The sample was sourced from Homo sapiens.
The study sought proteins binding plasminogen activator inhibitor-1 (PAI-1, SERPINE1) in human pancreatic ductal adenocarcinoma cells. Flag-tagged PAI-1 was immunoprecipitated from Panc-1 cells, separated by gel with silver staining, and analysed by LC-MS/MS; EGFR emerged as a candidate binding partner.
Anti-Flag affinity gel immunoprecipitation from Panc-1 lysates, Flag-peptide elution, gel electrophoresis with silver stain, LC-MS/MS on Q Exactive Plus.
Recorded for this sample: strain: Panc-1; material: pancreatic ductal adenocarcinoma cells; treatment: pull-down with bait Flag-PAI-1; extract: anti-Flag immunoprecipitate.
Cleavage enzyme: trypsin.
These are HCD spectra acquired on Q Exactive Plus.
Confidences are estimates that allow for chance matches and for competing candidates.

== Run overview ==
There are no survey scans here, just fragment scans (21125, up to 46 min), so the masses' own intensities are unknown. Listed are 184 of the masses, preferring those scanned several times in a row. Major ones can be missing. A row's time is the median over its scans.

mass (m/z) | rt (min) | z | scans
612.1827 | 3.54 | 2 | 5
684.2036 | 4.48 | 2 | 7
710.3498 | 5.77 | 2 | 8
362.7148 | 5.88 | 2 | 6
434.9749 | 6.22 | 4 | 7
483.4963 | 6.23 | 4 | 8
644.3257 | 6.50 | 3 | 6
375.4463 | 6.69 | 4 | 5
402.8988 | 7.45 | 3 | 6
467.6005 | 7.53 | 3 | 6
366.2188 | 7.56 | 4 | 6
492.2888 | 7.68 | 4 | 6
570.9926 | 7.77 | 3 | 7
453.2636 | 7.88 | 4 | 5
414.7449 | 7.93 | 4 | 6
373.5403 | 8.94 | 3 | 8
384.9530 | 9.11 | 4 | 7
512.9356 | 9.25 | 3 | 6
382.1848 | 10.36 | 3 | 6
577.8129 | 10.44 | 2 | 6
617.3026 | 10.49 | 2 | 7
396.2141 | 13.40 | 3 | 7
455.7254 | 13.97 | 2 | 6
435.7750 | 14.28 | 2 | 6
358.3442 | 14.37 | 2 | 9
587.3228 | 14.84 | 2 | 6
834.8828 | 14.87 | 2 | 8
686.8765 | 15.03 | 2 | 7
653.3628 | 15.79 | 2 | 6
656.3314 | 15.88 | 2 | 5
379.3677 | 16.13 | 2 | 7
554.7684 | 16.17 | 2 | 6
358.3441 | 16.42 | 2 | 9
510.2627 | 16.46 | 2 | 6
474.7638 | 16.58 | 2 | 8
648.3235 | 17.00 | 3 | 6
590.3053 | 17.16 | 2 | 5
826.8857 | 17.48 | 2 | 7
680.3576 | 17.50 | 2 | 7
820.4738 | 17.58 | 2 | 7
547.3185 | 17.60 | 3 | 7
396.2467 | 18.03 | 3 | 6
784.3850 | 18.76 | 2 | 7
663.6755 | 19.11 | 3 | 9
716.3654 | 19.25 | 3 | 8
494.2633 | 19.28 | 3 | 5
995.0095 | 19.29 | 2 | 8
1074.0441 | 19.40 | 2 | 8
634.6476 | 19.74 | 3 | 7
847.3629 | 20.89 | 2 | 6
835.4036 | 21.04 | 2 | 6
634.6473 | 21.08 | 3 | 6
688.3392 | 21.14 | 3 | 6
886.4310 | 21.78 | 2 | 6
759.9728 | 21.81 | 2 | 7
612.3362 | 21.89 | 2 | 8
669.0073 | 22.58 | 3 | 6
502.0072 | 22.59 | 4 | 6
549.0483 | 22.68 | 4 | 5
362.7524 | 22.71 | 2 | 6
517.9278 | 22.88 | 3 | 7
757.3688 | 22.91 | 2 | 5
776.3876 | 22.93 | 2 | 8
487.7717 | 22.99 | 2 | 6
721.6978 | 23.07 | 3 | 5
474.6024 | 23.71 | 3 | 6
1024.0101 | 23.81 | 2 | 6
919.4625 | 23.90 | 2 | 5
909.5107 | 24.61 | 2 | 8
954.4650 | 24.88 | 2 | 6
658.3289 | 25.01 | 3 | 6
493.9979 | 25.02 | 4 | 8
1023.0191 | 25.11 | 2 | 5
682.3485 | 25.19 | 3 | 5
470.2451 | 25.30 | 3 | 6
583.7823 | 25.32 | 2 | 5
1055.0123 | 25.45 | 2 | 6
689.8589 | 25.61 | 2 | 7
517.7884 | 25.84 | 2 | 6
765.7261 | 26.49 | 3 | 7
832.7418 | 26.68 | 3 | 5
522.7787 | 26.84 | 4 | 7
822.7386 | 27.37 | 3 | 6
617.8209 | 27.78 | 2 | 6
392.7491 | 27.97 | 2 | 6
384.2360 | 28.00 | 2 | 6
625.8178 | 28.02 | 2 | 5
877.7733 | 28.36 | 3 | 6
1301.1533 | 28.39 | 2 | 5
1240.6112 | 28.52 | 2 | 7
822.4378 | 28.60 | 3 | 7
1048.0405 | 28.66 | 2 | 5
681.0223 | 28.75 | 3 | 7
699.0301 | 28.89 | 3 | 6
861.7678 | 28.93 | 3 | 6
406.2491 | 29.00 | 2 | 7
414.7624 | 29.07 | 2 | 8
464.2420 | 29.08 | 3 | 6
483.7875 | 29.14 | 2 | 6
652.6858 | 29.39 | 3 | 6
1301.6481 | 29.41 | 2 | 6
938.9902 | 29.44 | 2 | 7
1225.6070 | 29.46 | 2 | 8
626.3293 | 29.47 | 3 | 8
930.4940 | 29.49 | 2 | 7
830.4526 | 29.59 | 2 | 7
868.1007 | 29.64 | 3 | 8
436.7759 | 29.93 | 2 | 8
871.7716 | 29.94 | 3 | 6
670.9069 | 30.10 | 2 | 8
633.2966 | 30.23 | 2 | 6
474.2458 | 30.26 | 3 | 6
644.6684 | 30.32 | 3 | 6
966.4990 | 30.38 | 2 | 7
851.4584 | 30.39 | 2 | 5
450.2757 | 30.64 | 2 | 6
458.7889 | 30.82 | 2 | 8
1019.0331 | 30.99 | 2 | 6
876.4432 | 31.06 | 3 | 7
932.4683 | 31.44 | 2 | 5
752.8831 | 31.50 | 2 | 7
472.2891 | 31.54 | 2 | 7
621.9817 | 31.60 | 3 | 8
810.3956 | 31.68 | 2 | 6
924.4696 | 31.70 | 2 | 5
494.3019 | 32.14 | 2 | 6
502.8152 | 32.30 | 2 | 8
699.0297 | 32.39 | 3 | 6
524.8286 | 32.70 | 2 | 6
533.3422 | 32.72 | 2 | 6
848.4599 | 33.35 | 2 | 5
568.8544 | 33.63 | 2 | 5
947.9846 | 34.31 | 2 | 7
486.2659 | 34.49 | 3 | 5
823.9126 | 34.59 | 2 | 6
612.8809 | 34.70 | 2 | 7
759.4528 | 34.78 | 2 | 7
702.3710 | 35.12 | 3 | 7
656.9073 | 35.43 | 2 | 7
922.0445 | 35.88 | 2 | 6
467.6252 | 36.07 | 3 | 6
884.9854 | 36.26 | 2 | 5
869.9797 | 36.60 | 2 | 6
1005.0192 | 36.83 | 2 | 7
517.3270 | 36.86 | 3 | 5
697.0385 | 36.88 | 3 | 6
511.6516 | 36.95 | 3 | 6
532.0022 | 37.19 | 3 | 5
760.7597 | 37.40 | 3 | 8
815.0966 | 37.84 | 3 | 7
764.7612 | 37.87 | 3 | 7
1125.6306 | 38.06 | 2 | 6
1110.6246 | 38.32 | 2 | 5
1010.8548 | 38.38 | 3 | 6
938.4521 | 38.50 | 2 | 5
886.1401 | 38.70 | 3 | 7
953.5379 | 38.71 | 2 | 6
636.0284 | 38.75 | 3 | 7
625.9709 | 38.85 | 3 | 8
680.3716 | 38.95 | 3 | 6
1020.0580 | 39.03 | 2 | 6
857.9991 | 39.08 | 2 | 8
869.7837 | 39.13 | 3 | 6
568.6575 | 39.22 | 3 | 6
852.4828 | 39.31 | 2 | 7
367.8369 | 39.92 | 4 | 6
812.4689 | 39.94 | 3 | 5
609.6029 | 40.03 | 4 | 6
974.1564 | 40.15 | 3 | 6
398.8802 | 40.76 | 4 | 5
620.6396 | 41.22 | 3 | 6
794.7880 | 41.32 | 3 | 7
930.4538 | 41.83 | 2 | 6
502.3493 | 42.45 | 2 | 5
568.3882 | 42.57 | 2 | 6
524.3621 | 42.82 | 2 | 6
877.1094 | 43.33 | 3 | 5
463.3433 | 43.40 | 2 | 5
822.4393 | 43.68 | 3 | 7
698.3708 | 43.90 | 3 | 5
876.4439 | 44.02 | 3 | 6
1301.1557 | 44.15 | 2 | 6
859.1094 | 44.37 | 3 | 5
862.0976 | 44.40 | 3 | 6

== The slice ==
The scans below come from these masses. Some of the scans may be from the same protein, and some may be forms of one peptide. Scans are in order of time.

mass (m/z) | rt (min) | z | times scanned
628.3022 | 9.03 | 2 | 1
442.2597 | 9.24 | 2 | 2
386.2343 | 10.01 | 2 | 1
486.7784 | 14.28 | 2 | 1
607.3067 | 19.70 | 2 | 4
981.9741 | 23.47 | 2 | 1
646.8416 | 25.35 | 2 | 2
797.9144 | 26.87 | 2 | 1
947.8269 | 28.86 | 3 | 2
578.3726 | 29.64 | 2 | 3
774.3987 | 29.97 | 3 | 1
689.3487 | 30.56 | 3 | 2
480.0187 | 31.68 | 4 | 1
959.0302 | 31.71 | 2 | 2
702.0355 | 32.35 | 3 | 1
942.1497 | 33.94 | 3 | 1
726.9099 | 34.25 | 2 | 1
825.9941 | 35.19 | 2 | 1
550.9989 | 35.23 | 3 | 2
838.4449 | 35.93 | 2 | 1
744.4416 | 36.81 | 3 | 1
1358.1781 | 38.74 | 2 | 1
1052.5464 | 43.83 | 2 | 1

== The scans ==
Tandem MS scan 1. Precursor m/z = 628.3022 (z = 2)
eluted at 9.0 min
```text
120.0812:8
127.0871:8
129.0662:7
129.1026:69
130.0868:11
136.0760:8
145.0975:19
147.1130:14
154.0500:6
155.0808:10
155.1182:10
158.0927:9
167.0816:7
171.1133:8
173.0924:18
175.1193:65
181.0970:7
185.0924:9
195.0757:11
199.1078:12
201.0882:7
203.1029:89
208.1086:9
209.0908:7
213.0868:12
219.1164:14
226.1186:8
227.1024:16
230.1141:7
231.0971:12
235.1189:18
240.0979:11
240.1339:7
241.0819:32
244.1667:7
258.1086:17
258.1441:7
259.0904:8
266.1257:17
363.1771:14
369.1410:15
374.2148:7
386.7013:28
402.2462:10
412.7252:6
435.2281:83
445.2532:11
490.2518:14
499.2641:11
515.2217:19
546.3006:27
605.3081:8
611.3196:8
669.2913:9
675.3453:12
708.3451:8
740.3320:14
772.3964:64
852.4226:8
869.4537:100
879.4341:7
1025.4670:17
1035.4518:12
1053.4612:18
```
Matched peaks: 175.1193 (y1); 374.2148 (y3); 445.2532 (y4); 546.3006 (y5); 675.3453 (y6); 772.3964 (y7); 386.7013 (y7^2+); 869.4537 (y8); 435.2281 (y8^2+); 259.0904 (b2); 158.0927 (y1-NH3); 852.4226 (y8-NH3); 490.2518 (y9-H2O^2+); 241.0819 (b2-H2O); 369.1410 (b3-H2O); 231.0971 (a2); 145.0975 (int TA-CO); 155.0808 (int TA-H2O); 173.0924 (int TA); 199.1078 (int PE-CO); 209.0908 (int PE-H2O); 226.1186 (int QP); 227.1024 (int PE); 230.1141 (int EQ-CO); 240.0979 (int EQ-H2O); 258.1086 (int EQ)
Assignment: EEQPPETAAQR
Confidence in the match: 99%

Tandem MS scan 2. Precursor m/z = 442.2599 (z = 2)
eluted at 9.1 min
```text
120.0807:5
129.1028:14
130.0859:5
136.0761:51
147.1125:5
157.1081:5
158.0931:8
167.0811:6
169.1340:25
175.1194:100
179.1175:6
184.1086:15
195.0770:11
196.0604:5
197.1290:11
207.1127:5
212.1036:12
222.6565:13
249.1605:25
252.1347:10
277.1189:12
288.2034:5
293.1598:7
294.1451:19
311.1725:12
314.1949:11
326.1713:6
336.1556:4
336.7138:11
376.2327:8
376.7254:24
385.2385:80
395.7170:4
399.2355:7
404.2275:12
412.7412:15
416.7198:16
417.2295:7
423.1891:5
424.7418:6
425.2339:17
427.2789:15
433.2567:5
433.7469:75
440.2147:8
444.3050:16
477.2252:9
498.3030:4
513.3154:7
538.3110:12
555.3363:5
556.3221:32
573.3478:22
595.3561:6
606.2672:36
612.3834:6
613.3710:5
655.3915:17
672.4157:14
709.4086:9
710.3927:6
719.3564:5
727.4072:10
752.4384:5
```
Matched peaks: 175.1194 (y1); 444.3050 (y3); 573.3478 (y4); 672.4157 (y5); 336.7138 (y5^2+); 385.2385 (y6^2+); 212.1036 (b2); 311.1725 (b3); 440.2147 (b4); 157.1081 (y1-H2O); 158.0931 (y1-NH3); 314.1949 (y2-NH3); 427.2789 (y3-NH3); 555.3363 (y4-H2O); 556.3221 (y4-NH3); 655.3915 (y5-NH3); 752.4384 (y6-NH3); 376.2327 (y6-H2O^2+); 376.7254 (y6-NH3^2+); 195.0770 (b2-NH3); 293.1598 (b3-H2O); 294.1451 (b3-NH3); 423.1891 (b4-NH3); 184.1086 (a2); 433.2567 (prec-H2O^2+); 433.7469 (prec-NH3^2+); 169.1340 (int PV-CO); 197.1290 (int PV); 326.1713 (int PVE); 399.2355 (int EIR); 498.3030 (int VEIR); 595.3561 (int PVEIR)
Assignment: NPVEIRR
Confidence in the match: 99%

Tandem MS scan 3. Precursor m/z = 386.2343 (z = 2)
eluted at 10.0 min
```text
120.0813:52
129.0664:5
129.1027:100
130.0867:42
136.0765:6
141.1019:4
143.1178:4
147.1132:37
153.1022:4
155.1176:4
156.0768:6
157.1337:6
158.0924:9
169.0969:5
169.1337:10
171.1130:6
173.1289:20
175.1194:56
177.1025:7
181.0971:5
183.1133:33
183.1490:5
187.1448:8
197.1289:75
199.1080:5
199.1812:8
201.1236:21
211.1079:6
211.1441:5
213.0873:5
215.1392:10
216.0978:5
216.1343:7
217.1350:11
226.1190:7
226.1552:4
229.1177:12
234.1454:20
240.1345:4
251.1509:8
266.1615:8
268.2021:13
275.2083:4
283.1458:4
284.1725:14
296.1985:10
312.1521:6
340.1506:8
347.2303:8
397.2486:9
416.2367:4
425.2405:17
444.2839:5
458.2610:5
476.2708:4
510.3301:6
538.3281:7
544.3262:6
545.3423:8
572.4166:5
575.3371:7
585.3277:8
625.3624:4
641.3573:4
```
Matched peaks: 147.1132 (y1); 234.1454 (y2); 347.2303 (y3); 476.2708 (y4); 575.3371 (y5); 197.1289 (b2); 296.1985 (b3); 425.2405 (b4); 538.3281 (b5); 625.3624 (b6); 129.1027 (y1-H2O); 130.0867 (y1-NH3); 216.1343 (y2-H2O); 458.2610 (y4-H2O); 169.1337 (a2); 268.2021 (a3); 397.2486 (a4); 510.3301 (a5)
Assignment: PVVELSK
Confidence in the match: 95%

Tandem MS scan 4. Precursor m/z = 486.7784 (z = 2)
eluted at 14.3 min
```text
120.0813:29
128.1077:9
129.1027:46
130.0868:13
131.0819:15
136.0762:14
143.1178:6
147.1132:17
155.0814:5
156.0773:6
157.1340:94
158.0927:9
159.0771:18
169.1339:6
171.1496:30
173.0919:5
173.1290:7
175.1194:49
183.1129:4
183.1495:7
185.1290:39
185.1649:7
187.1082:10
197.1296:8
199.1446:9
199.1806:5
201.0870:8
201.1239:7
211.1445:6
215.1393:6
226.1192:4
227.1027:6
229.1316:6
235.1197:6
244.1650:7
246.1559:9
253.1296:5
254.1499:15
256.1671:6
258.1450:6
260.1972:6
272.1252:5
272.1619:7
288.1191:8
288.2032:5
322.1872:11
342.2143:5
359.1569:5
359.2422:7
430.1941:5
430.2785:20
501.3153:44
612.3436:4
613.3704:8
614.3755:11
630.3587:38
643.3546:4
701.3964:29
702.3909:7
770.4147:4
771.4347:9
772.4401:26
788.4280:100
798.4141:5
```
Matched peaks: 175.1194 (y1); 246.1559 (y2); 359.2422 (y3); 430.2785 (y4); 501.3153 (y5); 630.3587 (y6); 701.3964 (y7); 788.4280 (y8); 185.1290 (b2); 272.1619 (b3); 158.0927 (y1-NH3); 229.1316 (y2-NH3); 342.2143 (y3-NH3); 612.3436 (y6-H2O); 770.4147 (y8-H2O); 254.1499 (b3-H2O); 157.1340 (a2); 244.1650 (a3); 131.0819 (int SA-CO); 159.0771 (int SA); 173.0919 (int AE-CO); 173.1290 (int LS-CO); 183.1129 (int LS-H2O); 201.0870 (int AE); 201.1239 (int LS); 256.1671 (int AAL); 272.1252 (int AEA); 288.1191 (int SAE); 359.1569 (int SAEA)
Assignment: ALSAEAALAR
Confidence in the match: 99%

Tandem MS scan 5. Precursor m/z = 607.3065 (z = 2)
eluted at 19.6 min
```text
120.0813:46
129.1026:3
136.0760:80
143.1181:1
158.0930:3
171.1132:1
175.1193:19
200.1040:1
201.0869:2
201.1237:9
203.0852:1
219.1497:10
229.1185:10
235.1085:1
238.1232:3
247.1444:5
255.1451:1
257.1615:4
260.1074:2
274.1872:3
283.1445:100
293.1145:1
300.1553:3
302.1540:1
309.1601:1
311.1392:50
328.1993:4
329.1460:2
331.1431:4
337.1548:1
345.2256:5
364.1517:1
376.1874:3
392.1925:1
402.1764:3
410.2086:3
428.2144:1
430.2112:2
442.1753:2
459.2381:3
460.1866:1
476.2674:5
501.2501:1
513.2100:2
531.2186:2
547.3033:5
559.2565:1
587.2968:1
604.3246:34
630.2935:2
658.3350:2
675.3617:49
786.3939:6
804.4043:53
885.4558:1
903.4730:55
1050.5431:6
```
Matched peaks: 175.1193 (y1); 274.1872 (y2); 345.2256 (y3); 476.2674 (y4); 547.3033 (y5); 604.3246 (y6); 675.3617 (y7); 804.4043 (y8); 903.4730 (y9); 1050.5431 (y10); 311.1392 (b2); 410.2086 (b3); 158.0930 (y1-NH3); 257.1615 (y2-NH3); 328.1993 (y3-NH3); 459.2381 (y4-NH3); 587.2968 (y6-NH3); 658.3350 (y7-NH3); 786.3939 (y8-H2O); 885.4558 (y9-H2O); 283.1445 (a2); 143.1181 (int AV-CO); 171.1132 (int AV); 200.1040 (int AGA); 201.0869 (int EA); 201.1237 (int VE-CO); 203.0852 (int AM); 219.1497 (int FV-CO); 229.1185 (int VE); 247.1444 (int FV); 260.1074 (int GAM); 300.1553 (int VEA); 302.1540 (int MAV); 329.1460 (int EAGA); 331.1431 (int AGAM); 376.1874 (int FVE); 120.0813 (imm F); 136.0760 (imm Y)
Assignment: YFVEAGAMAVR
Confidence in the match: 99%

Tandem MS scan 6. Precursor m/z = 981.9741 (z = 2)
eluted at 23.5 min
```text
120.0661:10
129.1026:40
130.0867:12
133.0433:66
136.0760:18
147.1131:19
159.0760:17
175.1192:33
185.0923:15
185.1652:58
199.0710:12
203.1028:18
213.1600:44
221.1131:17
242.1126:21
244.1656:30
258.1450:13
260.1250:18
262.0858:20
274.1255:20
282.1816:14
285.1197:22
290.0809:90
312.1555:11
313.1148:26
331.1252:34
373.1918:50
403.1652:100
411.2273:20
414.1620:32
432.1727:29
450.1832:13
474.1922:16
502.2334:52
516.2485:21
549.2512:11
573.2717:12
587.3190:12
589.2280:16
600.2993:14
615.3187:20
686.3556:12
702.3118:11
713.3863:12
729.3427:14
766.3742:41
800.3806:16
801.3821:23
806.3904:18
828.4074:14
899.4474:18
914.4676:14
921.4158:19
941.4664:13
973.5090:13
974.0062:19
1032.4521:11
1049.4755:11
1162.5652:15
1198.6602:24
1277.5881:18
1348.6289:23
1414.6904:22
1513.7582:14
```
Matched peaks: 120.0661 (y1); 221.1131 (y2); 450.1832 (y5); 549.2512 (y6); 806.3904 (y8); 921.4158 (y9); 1049.4755 (y10); 1162.5652 (y11); 1277.5881 (y12); 1348.6289 (y13); 213.1600 (b2); 373.1918 (b3); 502.2334 (b4); 615.3187 (b5); 686.3556 (b6); 801.3821 (b7); 914.4676 (b8); 1414.6904 (b12); 1513.7582 (b13); 203.1028 (y2-H2O); 260.1250 (y3-H2O); 432.1727 (y5-H2O); 1032.4521 (y10-NH3); 573.2717 (y11-NH3^2+); 185.1652 (a2); 587.3190 (a5); 331.1252 (int GDGT); 403.1652 (int LC[Carbamidomethyl]E); 516.2485 (int LC[Carbamidomethyl]EL); 133.0433 (imm C(cam))
Assignment: VLC[Carbamidomethyl]ELADLQDKEVGDGTT
Confidence in the match: 99%

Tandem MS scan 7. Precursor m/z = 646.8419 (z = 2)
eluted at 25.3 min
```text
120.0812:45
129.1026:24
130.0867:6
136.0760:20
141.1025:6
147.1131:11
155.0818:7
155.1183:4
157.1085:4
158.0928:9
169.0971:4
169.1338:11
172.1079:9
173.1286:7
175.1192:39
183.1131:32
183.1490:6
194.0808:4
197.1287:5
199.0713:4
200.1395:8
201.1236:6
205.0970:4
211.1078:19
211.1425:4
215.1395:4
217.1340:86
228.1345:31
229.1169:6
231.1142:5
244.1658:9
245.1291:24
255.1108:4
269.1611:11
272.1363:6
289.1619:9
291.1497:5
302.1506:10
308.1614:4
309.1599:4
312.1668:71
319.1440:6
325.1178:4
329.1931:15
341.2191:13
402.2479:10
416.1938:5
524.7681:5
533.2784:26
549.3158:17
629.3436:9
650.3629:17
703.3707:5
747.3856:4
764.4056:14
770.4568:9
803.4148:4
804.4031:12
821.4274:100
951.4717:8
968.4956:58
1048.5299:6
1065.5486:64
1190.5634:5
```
Matched peaks: 175.1192 (y1); 289.1619 (y2); 402.2479 (y3); 549.3158 (y4); 650.3629 (y5); 764.4056 (y6); 821.4274 (y7); 968.4956 (y8); 1065.5486 (y9); 533.2784 (y9^2+); 228.1345 (b2); 157.1085 (y1-H2O); 158.0928 (y1-NH3); 272.1363 (y2-NH3); 747.3856 (y6-NH3); 803.4148 (y7-H2O); 804.4031 (y7-NH3); 951.4717 (y8-NH3); 1048.5299 (y9-NH3); 524.7681 (y9-NH3^2+); 211.1078 (b2-NH3); 308.1614 (b3-NH3); 200.1395 (a2); 205.0970 (int FG); 217.1340 (int PF-CO); 245.1291 (int PF); 302.1506 (int PFG); 416.1938 (int NPFG); 120.0812 (imm F)
Assignment: LNPFGNTFLNR
Confidence in the match: 99%

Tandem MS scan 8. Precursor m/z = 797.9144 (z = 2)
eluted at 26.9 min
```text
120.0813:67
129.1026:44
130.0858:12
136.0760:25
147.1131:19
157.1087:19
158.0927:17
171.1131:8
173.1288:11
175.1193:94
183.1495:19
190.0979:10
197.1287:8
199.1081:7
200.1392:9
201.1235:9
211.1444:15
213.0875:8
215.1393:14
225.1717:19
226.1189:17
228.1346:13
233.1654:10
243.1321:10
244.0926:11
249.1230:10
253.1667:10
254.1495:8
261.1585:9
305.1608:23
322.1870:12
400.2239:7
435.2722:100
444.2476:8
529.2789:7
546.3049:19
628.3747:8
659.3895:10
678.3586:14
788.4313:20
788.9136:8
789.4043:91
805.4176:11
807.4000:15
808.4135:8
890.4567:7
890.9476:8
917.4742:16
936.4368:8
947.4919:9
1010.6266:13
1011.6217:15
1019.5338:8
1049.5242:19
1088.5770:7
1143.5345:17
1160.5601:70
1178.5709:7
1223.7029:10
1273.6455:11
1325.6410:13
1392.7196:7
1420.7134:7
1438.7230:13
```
Matched peaks: 175.1193 (y1); 322.1870 (y2); 435.2722 (y3); 678.3586 (y5); 807.4000 (y6); 936.4368 (y7); 1049.5242 (y8); 1178.5709 (y9); 1325.6410 (y10); 1438.7230 (y11); 546.3049 (b4); 659.3895 (b5); 788.4313 (b6); 917.4742 (b7); 1160.5601 (b9); 1273.6455 (b10); 1420.7134 (b11); 157.1087 (y1-H2O); 158.0927 (y1-NH3); 305.1608 (y2-NH3); 253.1667 (b2-NH3); 529.2789 (b4-NH3); 1143.5345 (b9-NH3); 1392.7196 (a11); 788.9136 (prec-H2O^2+); 789.4043 (prec-NH3^2+); 215.1393 (int EL-CO); 233.1654 (int LF-CO); 243.1321 (int EL); 244.0926 (int QD); 261.1585 (int LF); 120.0813 (imm F)
Assignment: RLFELEEQDLFR
Confidence in the match: 99%

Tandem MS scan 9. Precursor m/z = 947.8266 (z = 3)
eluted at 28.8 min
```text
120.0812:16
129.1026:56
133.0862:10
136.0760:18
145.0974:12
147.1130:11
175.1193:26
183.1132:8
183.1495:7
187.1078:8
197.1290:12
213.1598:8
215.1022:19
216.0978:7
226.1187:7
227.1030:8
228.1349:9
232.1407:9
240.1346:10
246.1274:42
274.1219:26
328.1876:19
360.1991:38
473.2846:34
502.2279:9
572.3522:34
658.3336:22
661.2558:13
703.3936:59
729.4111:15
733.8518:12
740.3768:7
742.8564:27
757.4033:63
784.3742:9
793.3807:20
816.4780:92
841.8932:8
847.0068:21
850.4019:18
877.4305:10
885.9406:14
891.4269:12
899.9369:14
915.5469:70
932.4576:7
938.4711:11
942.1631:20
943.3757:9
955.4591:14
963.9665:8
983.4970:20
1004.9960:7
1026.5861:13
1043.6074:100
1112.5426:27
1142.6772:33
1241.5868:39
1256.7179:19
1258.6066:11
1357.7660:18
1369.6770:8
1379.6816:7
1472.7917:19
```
Matched peaks: 175.1193 (y1); 232.1407 (y2); 360.1991 (y4); 473.2846 (y5); 572.3522 (y6); 703.3936 (y7); 816.4780 (y8); 915.5469 (y9); 1043.6074 (y10); 1142.6772 (y11); 1256.7179 (y12); 1357.7660 (y13); 1472.7917 (y14); 274.1219 (b2); 658.3336 (b5); 757.4033 (b6); 983.4970 (b8); 1112.5426 (b9); 1241.5868 (b10); 1369.6770 (b11); 742.8564 (b12^2+); 793.3807 (b13^2+); 850.4019 (b14^2+); 899.9369 (b15^2+); 963.9665 (b16^2+); 1026.5861 (y10-NH3); 740.3768 (b6-NH3); 733.8518 (b12-H2O^2+); 784.3742 (b13-H2O^2+); 841.8932 (b14-NH3^2+); 891.4269 (b15-NH3^2+); 955.4591 (b16-NH3^2+); 1004.9960 (b17-NH3^2+); 246.1274 (a2); 729.4111 (a6); 197.1290 (int VP); 213.1598 (int VL); 216.0978 (int TN); 227.1030 (int PE); 228.1349 (int VQ)
Assignment: C[Carbamidomethyl]LLDRVPEEEKDTNVQVLMVLGAGR
Confidence in the match: 99%

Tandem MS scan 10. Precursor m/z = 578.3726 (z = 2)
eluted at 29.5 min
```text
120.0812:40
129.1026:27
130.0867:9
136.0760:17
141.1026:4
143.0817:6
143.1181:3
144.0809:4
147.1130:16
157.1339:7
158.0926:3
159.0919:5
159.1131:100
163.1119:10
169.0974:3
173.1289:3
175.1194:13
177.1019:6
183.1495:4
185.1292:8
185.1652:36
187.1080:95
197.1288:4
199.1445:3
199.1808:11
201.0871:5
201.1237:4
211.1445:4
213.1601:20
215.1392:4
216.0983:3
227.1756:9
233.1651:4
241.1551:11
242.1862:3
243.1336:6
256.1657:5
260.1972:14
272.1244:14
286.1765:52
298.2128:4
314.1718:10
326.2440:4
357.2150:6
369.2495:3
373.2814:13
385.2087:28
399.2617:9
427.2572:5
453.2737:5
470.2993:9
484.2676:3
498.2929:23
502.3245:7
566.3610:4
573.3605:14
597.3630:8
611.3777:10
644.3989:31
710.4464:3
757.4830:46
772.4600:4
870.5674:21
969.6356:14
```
Matched peaks: 147.1130 (y1); 260.1972 (y2); 373.2814 (y3); 502.3245 (y4); 573.3605 (y5); 644.3989 (y6); 757.4830 (y7); 870.5674 (y8); 969.6356 (y9); 187.1080 (b2); 286.1765 (b3); 399.2617 (b4); 129.1026 (y1-H2O); 130.0867 (y1-NH3); 242.1862 (y2-H2O); 169.0974 (b2-H2O); 159.1131 (a2); 143.0817 (int AA); 157.1339 (int IA-CO); 185.1292 (int IA); 185.1652 (int VI-CO); 199.1445 (int VV); 199.1808 (int II-CO); 201.0871 (int AE); 213.1601 (int VI); 215.1392 (int EL-CO); 227.1756 (int II); 243.1336 (int EL); 256.1657 (int IAA); 272.1244 (int AAE); 298.2128 (int IIA); 314.1718 (int AEL); 326.2440 (int VII); 369.2495 (int IIAA); 385.2087 (int IAAE); 427.2572 (int AELL)
Assignment: SVVIIAAELLK
Confidence in the match: 99%

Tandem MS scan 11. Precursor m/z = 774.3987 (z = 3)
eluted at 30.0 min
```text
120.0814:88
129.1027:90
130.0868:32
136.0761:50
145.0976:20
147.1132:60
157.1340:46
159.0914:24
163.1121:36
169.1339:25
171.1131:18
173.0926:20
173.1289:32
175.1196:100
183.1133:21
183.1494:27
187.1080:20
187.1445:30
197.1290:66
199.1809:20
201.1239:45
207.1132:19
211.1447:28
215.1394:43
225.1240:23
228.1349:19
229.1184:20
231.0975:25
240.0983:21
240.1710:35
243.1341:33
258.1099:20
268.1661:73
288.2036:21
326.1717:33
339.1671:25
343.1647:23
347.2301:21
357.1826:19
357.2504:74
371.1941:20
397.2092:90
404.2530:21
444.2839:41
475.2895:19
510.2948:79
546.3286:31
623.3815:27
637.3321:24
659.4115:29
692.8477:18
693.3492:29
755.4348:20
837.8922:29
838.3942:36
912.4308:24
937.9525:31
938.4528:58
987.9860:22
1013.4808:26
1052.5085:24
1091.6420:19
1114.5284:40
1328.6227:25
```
Matched peaks: 147.1132 (y1); 404.2530 (y3); 912.4308 (y7); 1013.4808 (y8); 1114.5284 (y9); 1328.6227 (y11); 268.1661 (b2); 397.2092 (b3); 510.2948 (b4); 623.3815 (b5); 129.1027 (y1-H2O); 130.0868 (y1-NH3); 240.1710 (a2); 371.1941 (int QEI); 136.0761 (imm Y)
Assignment: [Delta:H(2)C(2)]-IQEIIEQLDVTTSEYEKEK
Confidence in the match: 90%

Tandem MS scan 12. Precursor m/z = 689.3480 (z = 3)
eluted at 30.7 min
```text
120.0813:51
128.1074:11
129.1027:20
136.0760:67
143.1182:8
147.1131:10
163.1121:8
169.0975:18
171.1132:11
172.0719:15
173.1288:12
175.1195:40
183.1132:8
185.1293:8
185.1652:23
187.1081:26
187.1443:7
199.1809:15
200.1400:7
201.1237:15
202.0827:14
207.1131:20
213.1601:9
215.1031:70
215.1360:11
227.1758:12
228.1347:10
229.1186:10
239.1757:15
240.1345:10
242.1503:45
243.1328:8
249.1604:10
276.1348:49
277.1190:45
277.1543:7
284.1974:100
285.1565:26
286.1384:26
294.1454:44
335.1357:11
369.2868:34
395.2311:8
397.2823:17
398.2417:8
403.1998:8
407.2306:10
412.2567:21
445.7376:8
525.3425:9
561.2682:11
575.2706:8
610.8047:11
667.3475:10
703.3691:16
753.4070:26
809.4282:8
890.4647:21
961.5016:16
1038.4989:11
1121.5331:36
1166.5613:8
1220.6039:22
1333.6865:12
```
Matched peaks: 175.1195 (y1); 753.4070 (y6); 890.4647 (y7); 445.7376 (y7^2+); 961.5016 (y8); 1121.5331 (y9); 561.2682 (y9^2+); 1220.6039 (y10); 610.8047 (y10^2+); 1333.6865 (y11); 667.3475 (y11^2+); 809.4282 (y14^2+); 215.1031 (b2); 286.1384 (b3); 187.1081 (a2); 285.1565 (int GNL); 335.1357 (int YGN); 398.2417 (int GNLL); 120.0813 (imm F); 136.0760 (imm Y)
Assignment: VDAYGNLLVC[Carbamidomethyl]AHGFNFIR
Confidence in the match: 99%

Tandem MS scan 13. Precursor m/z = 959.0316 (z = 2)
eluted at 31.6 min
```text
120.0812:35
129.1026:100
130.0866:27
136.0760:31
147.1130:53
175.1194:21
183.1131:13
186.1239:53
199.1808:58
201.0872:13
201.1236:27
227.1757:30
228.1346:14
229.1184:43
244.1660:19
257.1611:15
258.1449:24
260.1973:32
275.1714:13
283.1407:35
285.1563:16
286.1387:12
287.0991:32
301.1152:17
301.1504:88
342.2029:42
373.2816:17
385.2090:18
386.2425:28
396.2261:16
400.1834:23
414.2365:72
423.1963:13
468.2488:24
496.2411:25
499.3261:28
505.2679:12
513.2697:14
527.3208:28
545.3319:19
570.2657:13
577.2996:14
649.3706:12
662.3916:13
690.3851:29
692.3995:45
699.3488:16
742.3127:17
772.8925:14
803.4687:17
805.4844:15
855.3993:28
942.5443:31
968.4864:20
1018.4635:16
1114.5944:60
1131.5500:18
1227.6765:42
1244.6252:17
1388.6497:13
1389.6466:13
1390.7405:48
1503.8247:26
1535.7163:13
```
Matched peaks: 147.1130 (y1); 260.1973 (y2); 373.2816 (y3); 545.3319 (y5); 692.3995 (y6); 805.4844 (y7); 942.5443 (y8); 1114.5944 (y10); 1227.6765 (y11); 1390.7405 (y12); 1503.8247 (y13); 186.1239 (b2); 301.1504 (b3); 414.2365 (b4); 527.3208 (b5); 690.3851 (b6); 803.4687 (b7); 772.8925 (b14^2+); 129.1026 (y1-H2O); 130.0866 (y1-NH3); 283.1407 (b3-H2O); 396.2261 (b4-H2O); 386.2425 (a4); 499.3261 (a5); 662.3916 (a6); 201.1236 (int DI-CO); 229.1184 (int DI); 286.1387 (int IGD); 423.1963 (int IGDH); 505.2679 (int DILY); 120.0812 (imm F); 136.0760 (imm Y)
Assignment: GKDILYIGDHIFGDILK
Confidence in the match: 99%
Likely interfering peptide: LLDGNLLDGQAEVFGSDDDHIQFVQK (3+, m/z 958.48): 227.1757 (b2); 275.1714 (y2); 342.2029 (b3); 513.2697 (b5); 649.3706 (y5); 1388.6497 (y12); 1535.7163 (y13)

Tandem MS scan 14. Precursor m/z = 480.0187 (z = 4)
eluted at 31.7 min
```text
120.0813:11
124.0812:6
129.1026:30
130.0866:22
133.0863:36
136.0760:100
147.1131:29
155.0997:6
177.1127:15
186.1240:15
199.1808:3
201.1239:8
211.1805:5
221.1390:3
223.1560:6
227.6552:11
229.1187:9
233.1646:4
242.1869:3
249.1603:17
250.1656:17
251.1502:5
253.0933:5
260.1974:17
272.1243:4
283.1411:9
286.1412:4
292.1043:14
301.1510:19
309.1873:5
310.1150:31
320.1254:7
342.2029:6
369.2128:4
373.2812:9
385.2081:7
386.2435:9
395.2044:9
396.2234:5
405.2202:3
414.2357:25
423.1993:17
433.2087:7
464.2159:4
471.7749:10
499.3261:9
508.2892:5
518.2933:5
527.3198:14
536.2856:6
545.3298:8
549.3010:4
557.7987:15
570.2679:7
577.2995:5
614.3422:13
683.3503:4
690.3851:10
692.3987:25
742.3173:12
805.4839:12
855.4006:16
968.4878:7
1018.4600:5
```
The same neutral mass as scan 13, at another charge and at about the same time. Recurring here: scan 13's b5, b6, y1, y2, y3, y5, y6 and y7.
Matched peaks: 147.1131 (y1); 260.1974 (y2); 373.2812 (y3); 545.3298 (y5); 692.3987 (y6); 805.4839 (y7); 471.7749 (y8^2+); 557.7987 (y10^2+); 614.3422 (y11^2+); 186.1240 (b2); 301.1510 (b3); 414.2357 (b4); 527.3198 (b5); 690.3851 (b6); 129.1026 (y1-H2O); 130.0866 (y1-NH3); 242.1869 (y2-H2O); 283.1411 (b3-H2O); 396.2234 (b4-H2O); 386.2435 (a4); 499.3261 (a5); 201.1239 (int DI-CO); 223.1560 (int HI-CO); 229.1187 (int DI); 251.1502 (int HI); 253.0933 (int DH); 286.1412 (int IGD); 310.1150 (int GDH); 320.1254 (int FGD); 342.2029 (int DIL); 423.1993 (int IGDH); 433.2087 (int IFGD); 120.0813 (imm F); 136.0760 (imm Y)
Assignment: GKDILYIGDHIFGDILK
Confidence in the match: 99%

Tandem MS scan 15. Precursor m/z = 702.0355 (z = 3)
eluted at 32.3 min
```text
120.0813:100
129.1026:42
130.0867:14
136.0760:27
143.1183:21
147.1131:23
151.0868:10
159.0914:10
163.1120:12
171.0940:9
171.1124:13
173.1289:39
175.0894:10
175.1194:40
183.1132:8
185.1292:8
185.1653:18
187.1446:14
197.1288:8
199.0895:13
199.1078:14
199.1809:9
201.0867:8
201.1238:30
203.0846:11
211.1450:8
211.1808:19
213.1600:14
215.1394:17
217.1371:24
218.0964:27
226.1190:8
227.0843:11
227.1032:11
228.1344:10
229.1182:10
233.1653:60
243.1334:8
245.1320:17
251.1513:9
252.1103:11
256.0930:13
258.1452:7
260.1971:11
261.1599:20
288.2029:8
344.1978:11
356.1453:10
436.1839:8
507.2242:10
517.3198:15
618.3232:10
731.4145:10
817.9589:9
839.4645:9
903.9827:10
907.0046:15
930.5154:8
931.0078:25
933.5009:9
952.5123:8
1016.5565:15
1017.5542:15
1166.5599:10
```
Matched peaks: 147.1131 (y1); 260.1971 (y2); 187.1446 (y3^2+); 245.1320 (b2); 344.1978 (b3); 129.1026 (y1-H2O); 130.0867 (y1-NH3); 217.1371 (a2)
Assignment: MLVDDIGDVTITNDGATILK
Confidence in the match: 90%

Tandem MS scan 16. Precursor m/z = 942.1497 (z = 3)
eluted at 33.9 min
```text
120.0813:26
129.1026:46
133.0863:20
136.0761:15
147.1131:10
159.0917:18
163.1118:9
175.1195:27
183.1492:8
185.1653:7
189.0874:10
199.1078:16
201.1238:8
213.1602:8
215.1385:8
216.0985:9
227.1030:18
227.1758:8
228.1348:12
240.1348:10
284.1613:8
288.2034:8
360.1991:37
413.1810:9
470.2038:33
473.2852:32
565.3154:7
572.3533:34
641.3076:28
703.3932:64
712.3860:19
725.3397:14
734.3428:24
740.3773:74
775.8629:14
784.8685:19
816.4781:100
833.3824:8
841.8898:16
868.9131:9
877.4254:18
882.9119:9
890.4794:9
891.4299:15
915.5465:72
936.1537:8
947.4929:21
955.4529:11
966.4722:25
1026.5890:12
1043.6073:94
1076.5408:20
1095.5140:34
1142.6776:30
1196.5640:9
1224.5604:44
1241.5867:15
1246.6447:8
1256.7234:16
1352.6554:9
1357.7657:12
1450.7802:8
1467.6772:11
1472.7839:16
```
Relative to scan 9, the neutral mass is about 17.03 Da lighter. Shared peaks include scan 9's y7, y8, y9, y10, y11, y12, y13 and y14. Moved by the same mass: scan 9's b5 to 641.3076, b6 to 740.3773, b8 to 966.4722, b9 to 1095.5140, b10 to 1224.5604.
Matched peaks: 175.1195 (y1); 360.1991 (y4); 473.2852 (y5); 572.3533 (y6); 703.3932 (y7); 816.4781 (y8); 915.5465 (y9); 1043.6073 (y10); 1142.6776 (y11); 1256.7234 (y12); 1357.7657 (y13); 1472.7839 (y14); 641.3076 (b5); 740.3773 (b6); 966.4722 (b8); 1095.5140 (b9); 1224.5604 (b10); 1352.6554 (b11); 1467.6772 (b12); 734.3428 (b12^2+); 784.8685 (b13^2+); 841.8898 (b14^2+); 891.4299 (b15^2+); 955.4529 (b16^2+); 725.3397 (b12-H2O^2+); 775.8629 (b13-H2O^2+); 833.3824 (b14-NH3^2+); 882.9119 (b15-NH3^2+); 712.3860 (a6); 1196.5640 (a10); 936.1537 (prec-H2O^3+); 185.1653 (int VL-CO); 199.1078 (int PE-CO); 213.1602 (int VL); 216.0985 (int TN); 227.1030 (int PE); 227.1758 (int LL); 228.1348 (int VQ)
Assignment: C[Pyro-carbamidomethyl]LLDRVPEEEKDTNVQVLMVLGAGR
Confidence in the match: 70%
Other candidates: something unlisted, 30%

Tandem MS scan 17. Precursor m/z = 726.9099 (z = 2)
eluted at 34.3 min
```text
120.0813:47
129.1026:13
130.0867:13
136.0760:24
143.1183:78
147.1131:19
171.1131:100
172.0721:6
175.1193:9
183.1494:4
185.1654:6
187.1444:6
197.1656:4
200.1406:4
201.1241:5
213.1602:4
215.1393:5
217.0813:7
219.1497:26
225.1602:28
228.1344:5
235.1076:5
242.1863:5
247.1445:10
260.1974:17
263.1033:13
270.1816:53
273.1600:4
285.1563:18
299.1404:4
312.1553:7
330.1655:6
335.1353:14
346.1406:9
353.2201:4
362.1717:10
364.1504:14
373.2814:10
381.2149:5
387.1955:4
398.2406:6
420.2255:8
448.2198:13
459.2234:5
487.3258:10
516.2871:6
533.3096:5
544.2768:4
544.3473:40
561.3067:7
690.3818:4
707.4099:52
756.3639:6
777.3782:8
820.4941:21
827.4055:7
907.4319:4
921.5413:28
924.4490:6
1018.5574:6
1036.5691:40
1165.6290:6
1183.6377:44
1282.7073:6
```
Matched peaks: 147.1131 (y1); 260.1974 (y2); 373.2814 (y3); 487.3258 (y4); 544.3473 (y5); 707.4099 (y6); 820.4941 (y7); 921.5413 (y8); 1036.5691 (y9); 1183.6377 (y10); 1282.7073 (y11); 171.1131 (b2); 270.1816 (b3); 129.1026 (y1-H2O); 130.0867 (y1-NH3); 690.3818 (y6-NH3); 1018.5574 (y9-H2O); 1165.6290 (y10-H2O); 143.1183 (a2); 242.1863 (a3); 172.0721 (int GN); 185.1654 (int LV-CO); 187.1444 (int TL-CO); 200.1406 (int NL-CO); 213.1602 (int LV); 215.1393 (int TL); 217.0813 (int DT); 219.1497 (int VF-CO); 228.1344 (int NL); 235.1076 (int FD-CO); 247.1445 (int VF); 263.1033 (int FD); 285.1563 (int GNL); 312.1553 (int DTL-H2O); 330.1655 (int DTL); 335.1353 (int YGN); 346.1406 (int FDT-H2O); 362.1717 (int VFD); 364.1504 (int FDT); 398.2406 (int GNLL); 448.2198 (int LYGN); 120.0813 (imm F); 136.0760 (imm Y)
Assignment: GLVFDTLYGNLLK
Confidence in the match: 99%

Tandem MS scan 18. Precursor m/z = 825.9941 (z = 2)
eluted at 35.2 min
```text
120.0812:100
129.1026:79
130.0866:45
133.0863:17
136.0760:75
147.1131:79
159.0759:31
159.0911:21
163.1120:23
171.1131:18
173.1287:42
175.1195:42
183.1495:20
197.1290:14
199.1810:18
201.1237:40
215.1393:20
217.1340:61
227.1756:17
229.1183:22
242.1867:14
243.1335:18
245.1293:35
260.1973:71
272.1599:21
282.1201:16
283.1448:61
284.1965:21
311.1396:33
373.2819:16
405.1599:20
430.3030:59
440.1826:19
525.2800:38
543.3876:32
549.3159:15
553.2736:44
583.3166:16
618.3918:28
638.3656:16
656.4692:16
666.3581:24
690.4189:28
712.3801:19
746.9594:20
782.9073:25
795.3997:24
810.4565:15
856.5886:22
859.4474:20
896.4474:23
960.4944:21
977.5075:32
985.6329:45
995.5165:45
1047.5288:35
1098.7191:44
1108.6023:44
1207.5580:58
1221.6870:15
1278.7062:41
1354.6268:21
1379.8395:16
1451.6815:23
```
Matched peaks: 147.1131 (y1); 260.1973 (y2); 373.2819 (y3); 430.3030 (y4); 543.3876 (y5); 656.4692 (y6); 856.5886 (y8); 985.6329 (y9); 1098.7191 (y10); 618.3918 (y11^2+); 1379.8395 (y13); 690.4189 (y13^2+); 746.9594 (y14^2+); 159.0759 (b2); 272.1599 (b3); 553.2736 (b6); 666.3581 (b7); 795.3997 (b8); 896.4474 (b9); 995.5165 (b10); 1108.6023 (b11); 1221.6870 (b12); 1278.7062 (b13); 129.1026 (y1-H2O); 130.0866 (y1-NH3); 242.1867 (y2-H2O); 977.5075 (b10-H2O); 525.2800 (a6); 638.3656 (a7); 171.1131 (int LG); 199.1810 (int IL-CO); 215.1393 (int LE-CO); 227.1756 (int IL); 243.1335 (int LE); 282.1201 (int SGH); 284.1965 (int ILG)
Assignment: SALSGHLETVILGLLK
Confidence in the match: 99%
Likely interfering peptide: TVPFC[Carbamidomethyl]STFAAFFTR (2+, m/z 826.40): 175.1195 (y1); 201.1237 (b2); 712.3801 (y6); 859.4474 (y7); 960.4944 (y8); 1047.5288 (y9); 1207.5580 (y10); 1354.6268 (y11); 1451.6815 (y12)

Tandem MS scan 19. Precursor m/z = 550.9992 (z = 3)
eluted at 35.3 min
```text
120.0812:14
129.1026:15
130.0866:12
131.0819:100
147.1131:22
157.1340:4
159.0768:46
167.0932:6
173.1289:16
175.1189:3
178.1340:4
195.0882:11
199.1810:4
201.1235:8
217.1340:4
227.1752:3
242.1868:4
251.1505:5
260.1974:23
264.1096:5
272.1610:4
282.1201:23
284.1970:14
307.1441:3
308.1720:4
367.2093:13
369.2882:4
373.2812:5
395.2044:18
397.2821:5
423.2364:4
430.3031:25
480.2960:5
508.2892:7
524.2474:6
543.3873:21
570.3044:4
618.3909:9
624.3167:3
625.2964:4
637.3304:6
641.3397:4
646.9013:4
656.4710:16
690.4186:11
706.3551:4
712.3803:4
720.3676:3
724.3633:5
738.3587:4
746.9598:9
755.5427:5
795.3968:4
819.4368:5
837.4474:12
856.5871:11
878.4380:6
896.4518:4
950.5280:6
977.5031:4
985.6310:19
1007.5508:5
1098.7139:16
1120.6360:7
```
Same neutral mass as scan 18, in a different charge state and at about the same time. The peaks in common include scan 18's y5, y6, y8, y9, y10, y11^2+, y13^2+ and y14^2+.
Matched peaks: 147.1131 (y1); 260.1974 (y2); 373.2812 (y3); 430.3031 (y4); 543.3873 (y5); 656.4710 (y6); 755.5427 (y7); 856.5871 (y8); 985.6310 (y9); 1098.7139 (y10); 618.3909 (y11^2+); 646.9013 (y12^2+); 690.4186 (y13^2+); 746.9598 (y14^2+); 159.0768 (b2); 272.1610 (b3); 795.3968 (b8); 896.4518 (b9); 129.1026 (y1-H2O); 130.0866 (y1-NH3); 242.1868 (y2-H2O); 878.4380 (b9-H2O); 977.5031 (b10-H2O); 131.0819 (a2); 167.0932 (int GH-CO); 195.0882 (int GH); 199.1810 (int IL-CO); 227.1752 (int IL); 251.1505 (int HL); 264.1096 (int SGH-H2O); 282.1201 (int SGH); 284.1970 (int ILG); 308.1720 (int GHL); 395.2044 (int LSGH); 397.2821 (int ILGL)
Assignment: SALSGHLETVILGLLK
Confidence in the match: 99%
Likely interfering peptide: TVPFC[Carbamidomethyl]STFAAFFTR (3+, m/z 551.27): 175.1189 (y1); 201.1235 (b2); 423.2364 (y3); 570.3044 (y4); 641.3397 (y5); 712.3803 (y6)

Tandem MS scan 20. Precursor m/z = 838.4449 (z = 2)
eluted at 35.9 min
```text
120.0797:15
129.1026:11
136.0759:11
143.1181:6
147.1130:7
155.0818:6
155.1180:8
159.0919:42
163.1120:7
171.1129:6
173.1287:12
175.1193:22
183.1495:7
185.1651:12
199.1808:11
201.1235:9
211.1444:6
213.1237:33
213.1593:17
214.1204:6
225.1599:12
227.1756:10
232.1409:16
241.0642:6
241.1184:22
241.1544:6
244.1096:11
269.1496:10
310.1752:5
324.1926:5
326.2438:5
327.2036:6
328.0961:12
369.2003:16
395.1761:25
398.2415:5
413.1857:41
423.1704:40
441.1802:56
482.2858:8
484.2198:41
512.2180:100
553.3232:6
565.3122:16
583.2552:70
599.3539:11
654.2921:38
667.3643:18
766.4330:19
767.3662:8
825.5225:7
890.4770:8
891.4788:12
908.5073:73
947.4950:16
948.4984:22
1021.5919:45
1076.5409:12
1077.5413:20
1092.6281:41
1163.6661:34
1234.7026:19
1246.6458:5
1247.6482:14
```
Matched peaks: 147.1130 (y1); 891.4788 (y7); 948.4984 (y8); 1077.5413 (y9); 129.1026 (y1-H2O); 767.3662 (b8-NH3)
Assignment: ALGDQLEGHSRNHLK as its M+1 isotope
Confidence in the match: 50%
Other candidates: something unlisted, 50%

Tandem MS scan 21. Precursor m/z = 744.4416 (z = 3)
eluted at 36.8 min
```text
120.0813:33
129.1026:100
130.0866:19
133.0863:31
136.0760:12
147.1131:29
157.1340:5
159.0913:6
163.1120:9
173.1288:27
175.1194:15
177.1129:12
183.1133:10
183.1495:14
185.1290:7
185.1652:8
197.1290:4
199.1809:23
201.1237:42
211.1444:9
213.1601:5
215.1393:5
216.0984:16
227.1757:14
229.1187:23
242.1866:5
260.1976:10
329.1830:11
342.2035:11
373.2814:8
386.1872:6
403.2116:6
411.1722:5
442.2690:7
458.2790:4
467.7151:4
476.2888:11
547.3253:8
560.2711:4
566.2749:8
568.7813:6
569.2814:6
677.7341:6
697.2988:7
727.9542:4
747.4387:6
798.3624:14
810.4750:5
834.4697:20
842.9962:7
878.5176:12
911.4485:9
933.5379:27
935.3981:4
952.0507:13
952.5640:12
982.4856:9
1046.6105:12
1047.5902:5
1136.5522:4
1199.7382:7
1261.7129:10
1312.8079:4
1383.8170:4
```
Matched peaks: 147.1131 (y1); 260.1976 (y2); 373.2814 (y3); 1199.7382 (y10); 727.9542 (y13^2+); 842.9962 (y15^2+); 878.5176 (y16^2+); 952.0507 (y17^2+); 677.7341 (y18^3+); 201.1237 (b2); 476.2888 (b4); 547.3253 (b5); 129.1026 (y1-H2O); 130.0866 (y1-NH3); 242.1866 (y2-H2O); 183.1133 (b2-H2O); 458.2790 (b4-H2O); 173.1288 (a2); 342.2035 (int DLI); 120.0813 (imm F)
Assignment: SLKFATEAAITILRIDDLIK
Confidence in the match: 99%

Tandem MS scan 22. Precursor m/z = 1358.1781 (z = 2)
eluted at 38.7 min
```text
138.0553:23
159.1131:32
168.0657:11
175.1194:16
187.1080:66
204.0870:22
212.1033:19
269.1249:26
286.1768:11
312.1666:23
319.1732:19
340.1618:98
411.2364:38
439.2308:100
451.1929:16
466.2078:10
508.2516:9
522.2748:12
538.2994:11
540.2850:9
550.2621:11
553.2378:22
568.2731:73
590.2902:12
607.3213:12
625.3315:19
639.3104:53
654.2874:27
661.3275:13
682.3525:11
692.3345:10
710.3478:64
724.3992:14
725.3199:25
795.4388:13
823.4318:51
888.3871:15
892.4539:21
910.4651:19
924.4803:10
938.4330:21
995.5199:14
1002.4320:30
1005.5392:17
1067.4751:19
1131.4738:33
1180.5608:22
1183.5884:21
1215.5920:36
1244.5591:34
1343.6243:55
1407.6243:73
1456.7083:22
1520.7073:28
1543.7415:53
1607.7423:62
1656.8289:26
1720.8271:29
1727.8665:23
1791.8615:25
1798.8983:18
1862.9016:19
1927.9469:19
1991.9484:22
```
Matched peaks: 175.1194 (y1); 319.1732 (y3); 466.2078 (y4); 553.2378 (y5); 654.2874 (y6); 725.3199 (y7); 888.3871 (y8); 1002.4320 (y9); 1131.4738 (y10); 1244.5591 (y11); 1407.6243 (y12); 1520.7073 (y13); 1607.7423 (y14); 1720.8271 (y15); 1791.8615 (y16); 1862.9016 (y17); 1991.9484 (y18); 1215.5920 (y24^2+); 187.1080 (b2); 286.1768 (b3); 625.3315 (b8); 724.3992 (b9); 924.4803 (b11); 995.5199 (b12); 590.2902 (y6-CH4SO); 661.3275 (y7-CH4SO); 938.4330 (y9-CH4SO); 1067.4751 (y10-CH4SO); 1180.5608 (y11-CH4SO); 1343.6243 (y12-CH4SO); 1456.7083 (y13-CH4SO); 1543.7415 (y14-CH4SO); 1656.8289 (y15-CH4SO); 1727.8665 (y16-CH4SO); 1798.8983 (y17-CH4SO); 1927.9469 (y18-CH4SO); 1183.5884 (y24-CH4SO^2+); 607.3213 (b8-H2O); 159.1131 (a2); 212.1033 (int PGG); 269.1249 (int PGGG); 340.1618 (int PGGGA); 439.2308 (int PGGGAV)
Assignment: SVVPGGGAVEAALSIYLENYATSM[Oxidation]GSR
Confidence in the match: 90%

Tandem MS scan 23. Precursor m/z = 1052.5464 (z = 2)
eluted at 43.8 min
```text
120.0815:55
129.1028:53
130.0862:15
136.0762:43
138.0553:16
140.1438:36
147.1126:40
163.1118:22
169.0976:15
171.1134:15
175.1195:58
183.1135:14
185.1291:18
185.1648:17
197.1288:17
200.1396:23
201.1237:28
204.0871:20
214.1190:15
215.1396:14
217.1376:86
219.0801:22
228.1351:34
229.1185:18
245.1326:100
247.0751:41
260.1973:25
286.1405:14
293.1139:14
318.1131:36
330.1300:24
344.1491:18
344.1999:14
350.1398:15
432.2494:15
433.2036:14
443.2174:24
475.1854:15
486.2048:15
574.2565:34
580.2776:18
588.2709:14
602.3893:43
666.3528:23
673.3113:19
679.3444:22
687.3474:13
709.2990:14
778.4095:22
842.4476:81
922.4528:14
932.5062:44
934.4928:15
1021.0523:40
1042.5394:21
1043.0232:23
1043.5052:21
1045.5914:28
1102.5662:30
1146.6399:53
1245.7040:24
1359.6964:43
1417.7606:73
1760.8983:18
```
Same neutral mass as scan 15, in a different charge state, but 11 min later. The peaks in common include scan 15's b2, b3, y1 and y2.
Matched peaks: 147.1126 (y1); 260.1973 (y2); 602.3893 (y6); 932.5062 (y9); 1045.5914 (y10); 1146.6399 (y11); 1245.7040 (y12); 1417.7606 (y14); 1760.8983 (y17); 245.1326 (b2); 344.1999 (b3); 574.2565 (b5); 129.1028 (y1-H2O); 130.0862 (y1-NH3); 217.1376 (a2); 286.1405 (int DIG); 330.1300 (int VDD); 344.1491 (int DDI); 443.2174 (int LVDD)
Assignment: MLVDDIGDVTITNDGATILK
Confidence in the match: 99%

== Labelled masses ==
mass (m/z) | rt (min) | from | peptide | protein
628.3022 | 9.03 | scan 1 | EEQPPETAAQR | ERO1A
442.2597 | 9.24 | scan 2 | NPVEIRR | HSPD1
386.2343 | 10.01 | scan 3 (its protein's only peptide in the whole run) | PVVELSK | GRK2 (rests on one peptide)
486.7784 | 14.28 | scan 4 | ALSAEAALAR | PRMT3
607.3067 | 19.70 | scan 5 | YFVEAGAMAVR | TCP1
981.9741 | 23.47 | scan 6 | VLC[Carbamidomethyl]ELADLQDKEVGDGTT | TCP1
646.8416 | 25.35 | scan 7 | LNPFGNTFLNR | EHD2
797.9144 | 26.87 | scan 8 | RLFELEEQDLFR | EHD2
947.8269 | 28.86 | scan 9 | C[Carbamidomethyl]LLDRVPEEEKDTNVQVLMVLGAGR | PRMT5
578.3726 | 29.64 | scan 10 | SVVIIAAELLK | TCP1
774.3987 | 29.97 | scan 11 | [Delta:H(2)C(2)]-IQEIIEQLDVTTSEYEKEK | HSPD1
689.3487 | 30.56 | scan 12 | VDAYGNLLVC[Carbamidomethyl]AHGFNFIR | NT5C2
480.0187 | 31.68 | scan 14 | GKDILYIGDHIFGDILK | NT5C2
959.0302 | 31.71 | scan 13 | GKDILYIGDHIFGDILK | NT5C2
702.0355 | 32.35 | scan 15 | MLVDDIGDVTITNDGATILK | TCP1
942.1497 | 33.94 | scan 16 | C[Pyro-carbamidomethyl]LLDRVPEEEKDTNVQVLMVLGAGR (uncertain) | PRMT5, if the peptide is right
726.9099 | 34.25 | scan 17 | GLVFDTLYGNLLK | NT5C2
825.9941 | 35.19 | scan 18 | SALSGHLETVILGLLK | ANXA2 (or a close relative)
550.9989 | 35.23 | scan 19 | SALSGHLETVILGLLK | ANXA2 (or a close relative)
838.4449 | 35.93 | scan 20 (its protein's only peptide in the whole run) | ALGDQLEGHSRNHLK as its M+1 isotope (uncertain) | OTUD3, if the peptide is right (rests on one peptide)
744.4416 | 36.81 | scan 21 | SLKFATEAAITILRIDDLIK | TCP1
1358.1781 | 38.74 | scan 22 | SVVPGGGAVEAALSIYLENYATSM[Oxidation]GSR | TCP1
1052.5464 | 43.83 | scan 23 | MLVDDIGDVTITNDGATILK | TCP1

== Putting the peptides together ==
- Scans 2 and 11: 2 peptides of 60 kDa heat shock protein, mitochondrial (HSPD1, P10809). These scans cover residues 136-142 and 371-389 of its 573 residues.
- Scans 5, 6, 10, 15, 21, 22 and 23: 6 peptides of T-complex protein 1 subunit alpha (TCP1, P17987). These scans cover residues 44-63, 74-102, 299-309, 407-433 and 513-532 of its 556 residues.
- Scans 7 and 8: 2 peptides of EH domain-containing protein 2 (EHD2, Q9NZN4). These scans cover residues 125-135 and 269-280 of its 543 residues.
- Scans 12, 13, 14 and 17: 3 peptides of Cytosolic purine 5'-nucleotidase (NT5C2, P49902). These scans cover residues 99-129 and 343-359 of its 561 residues.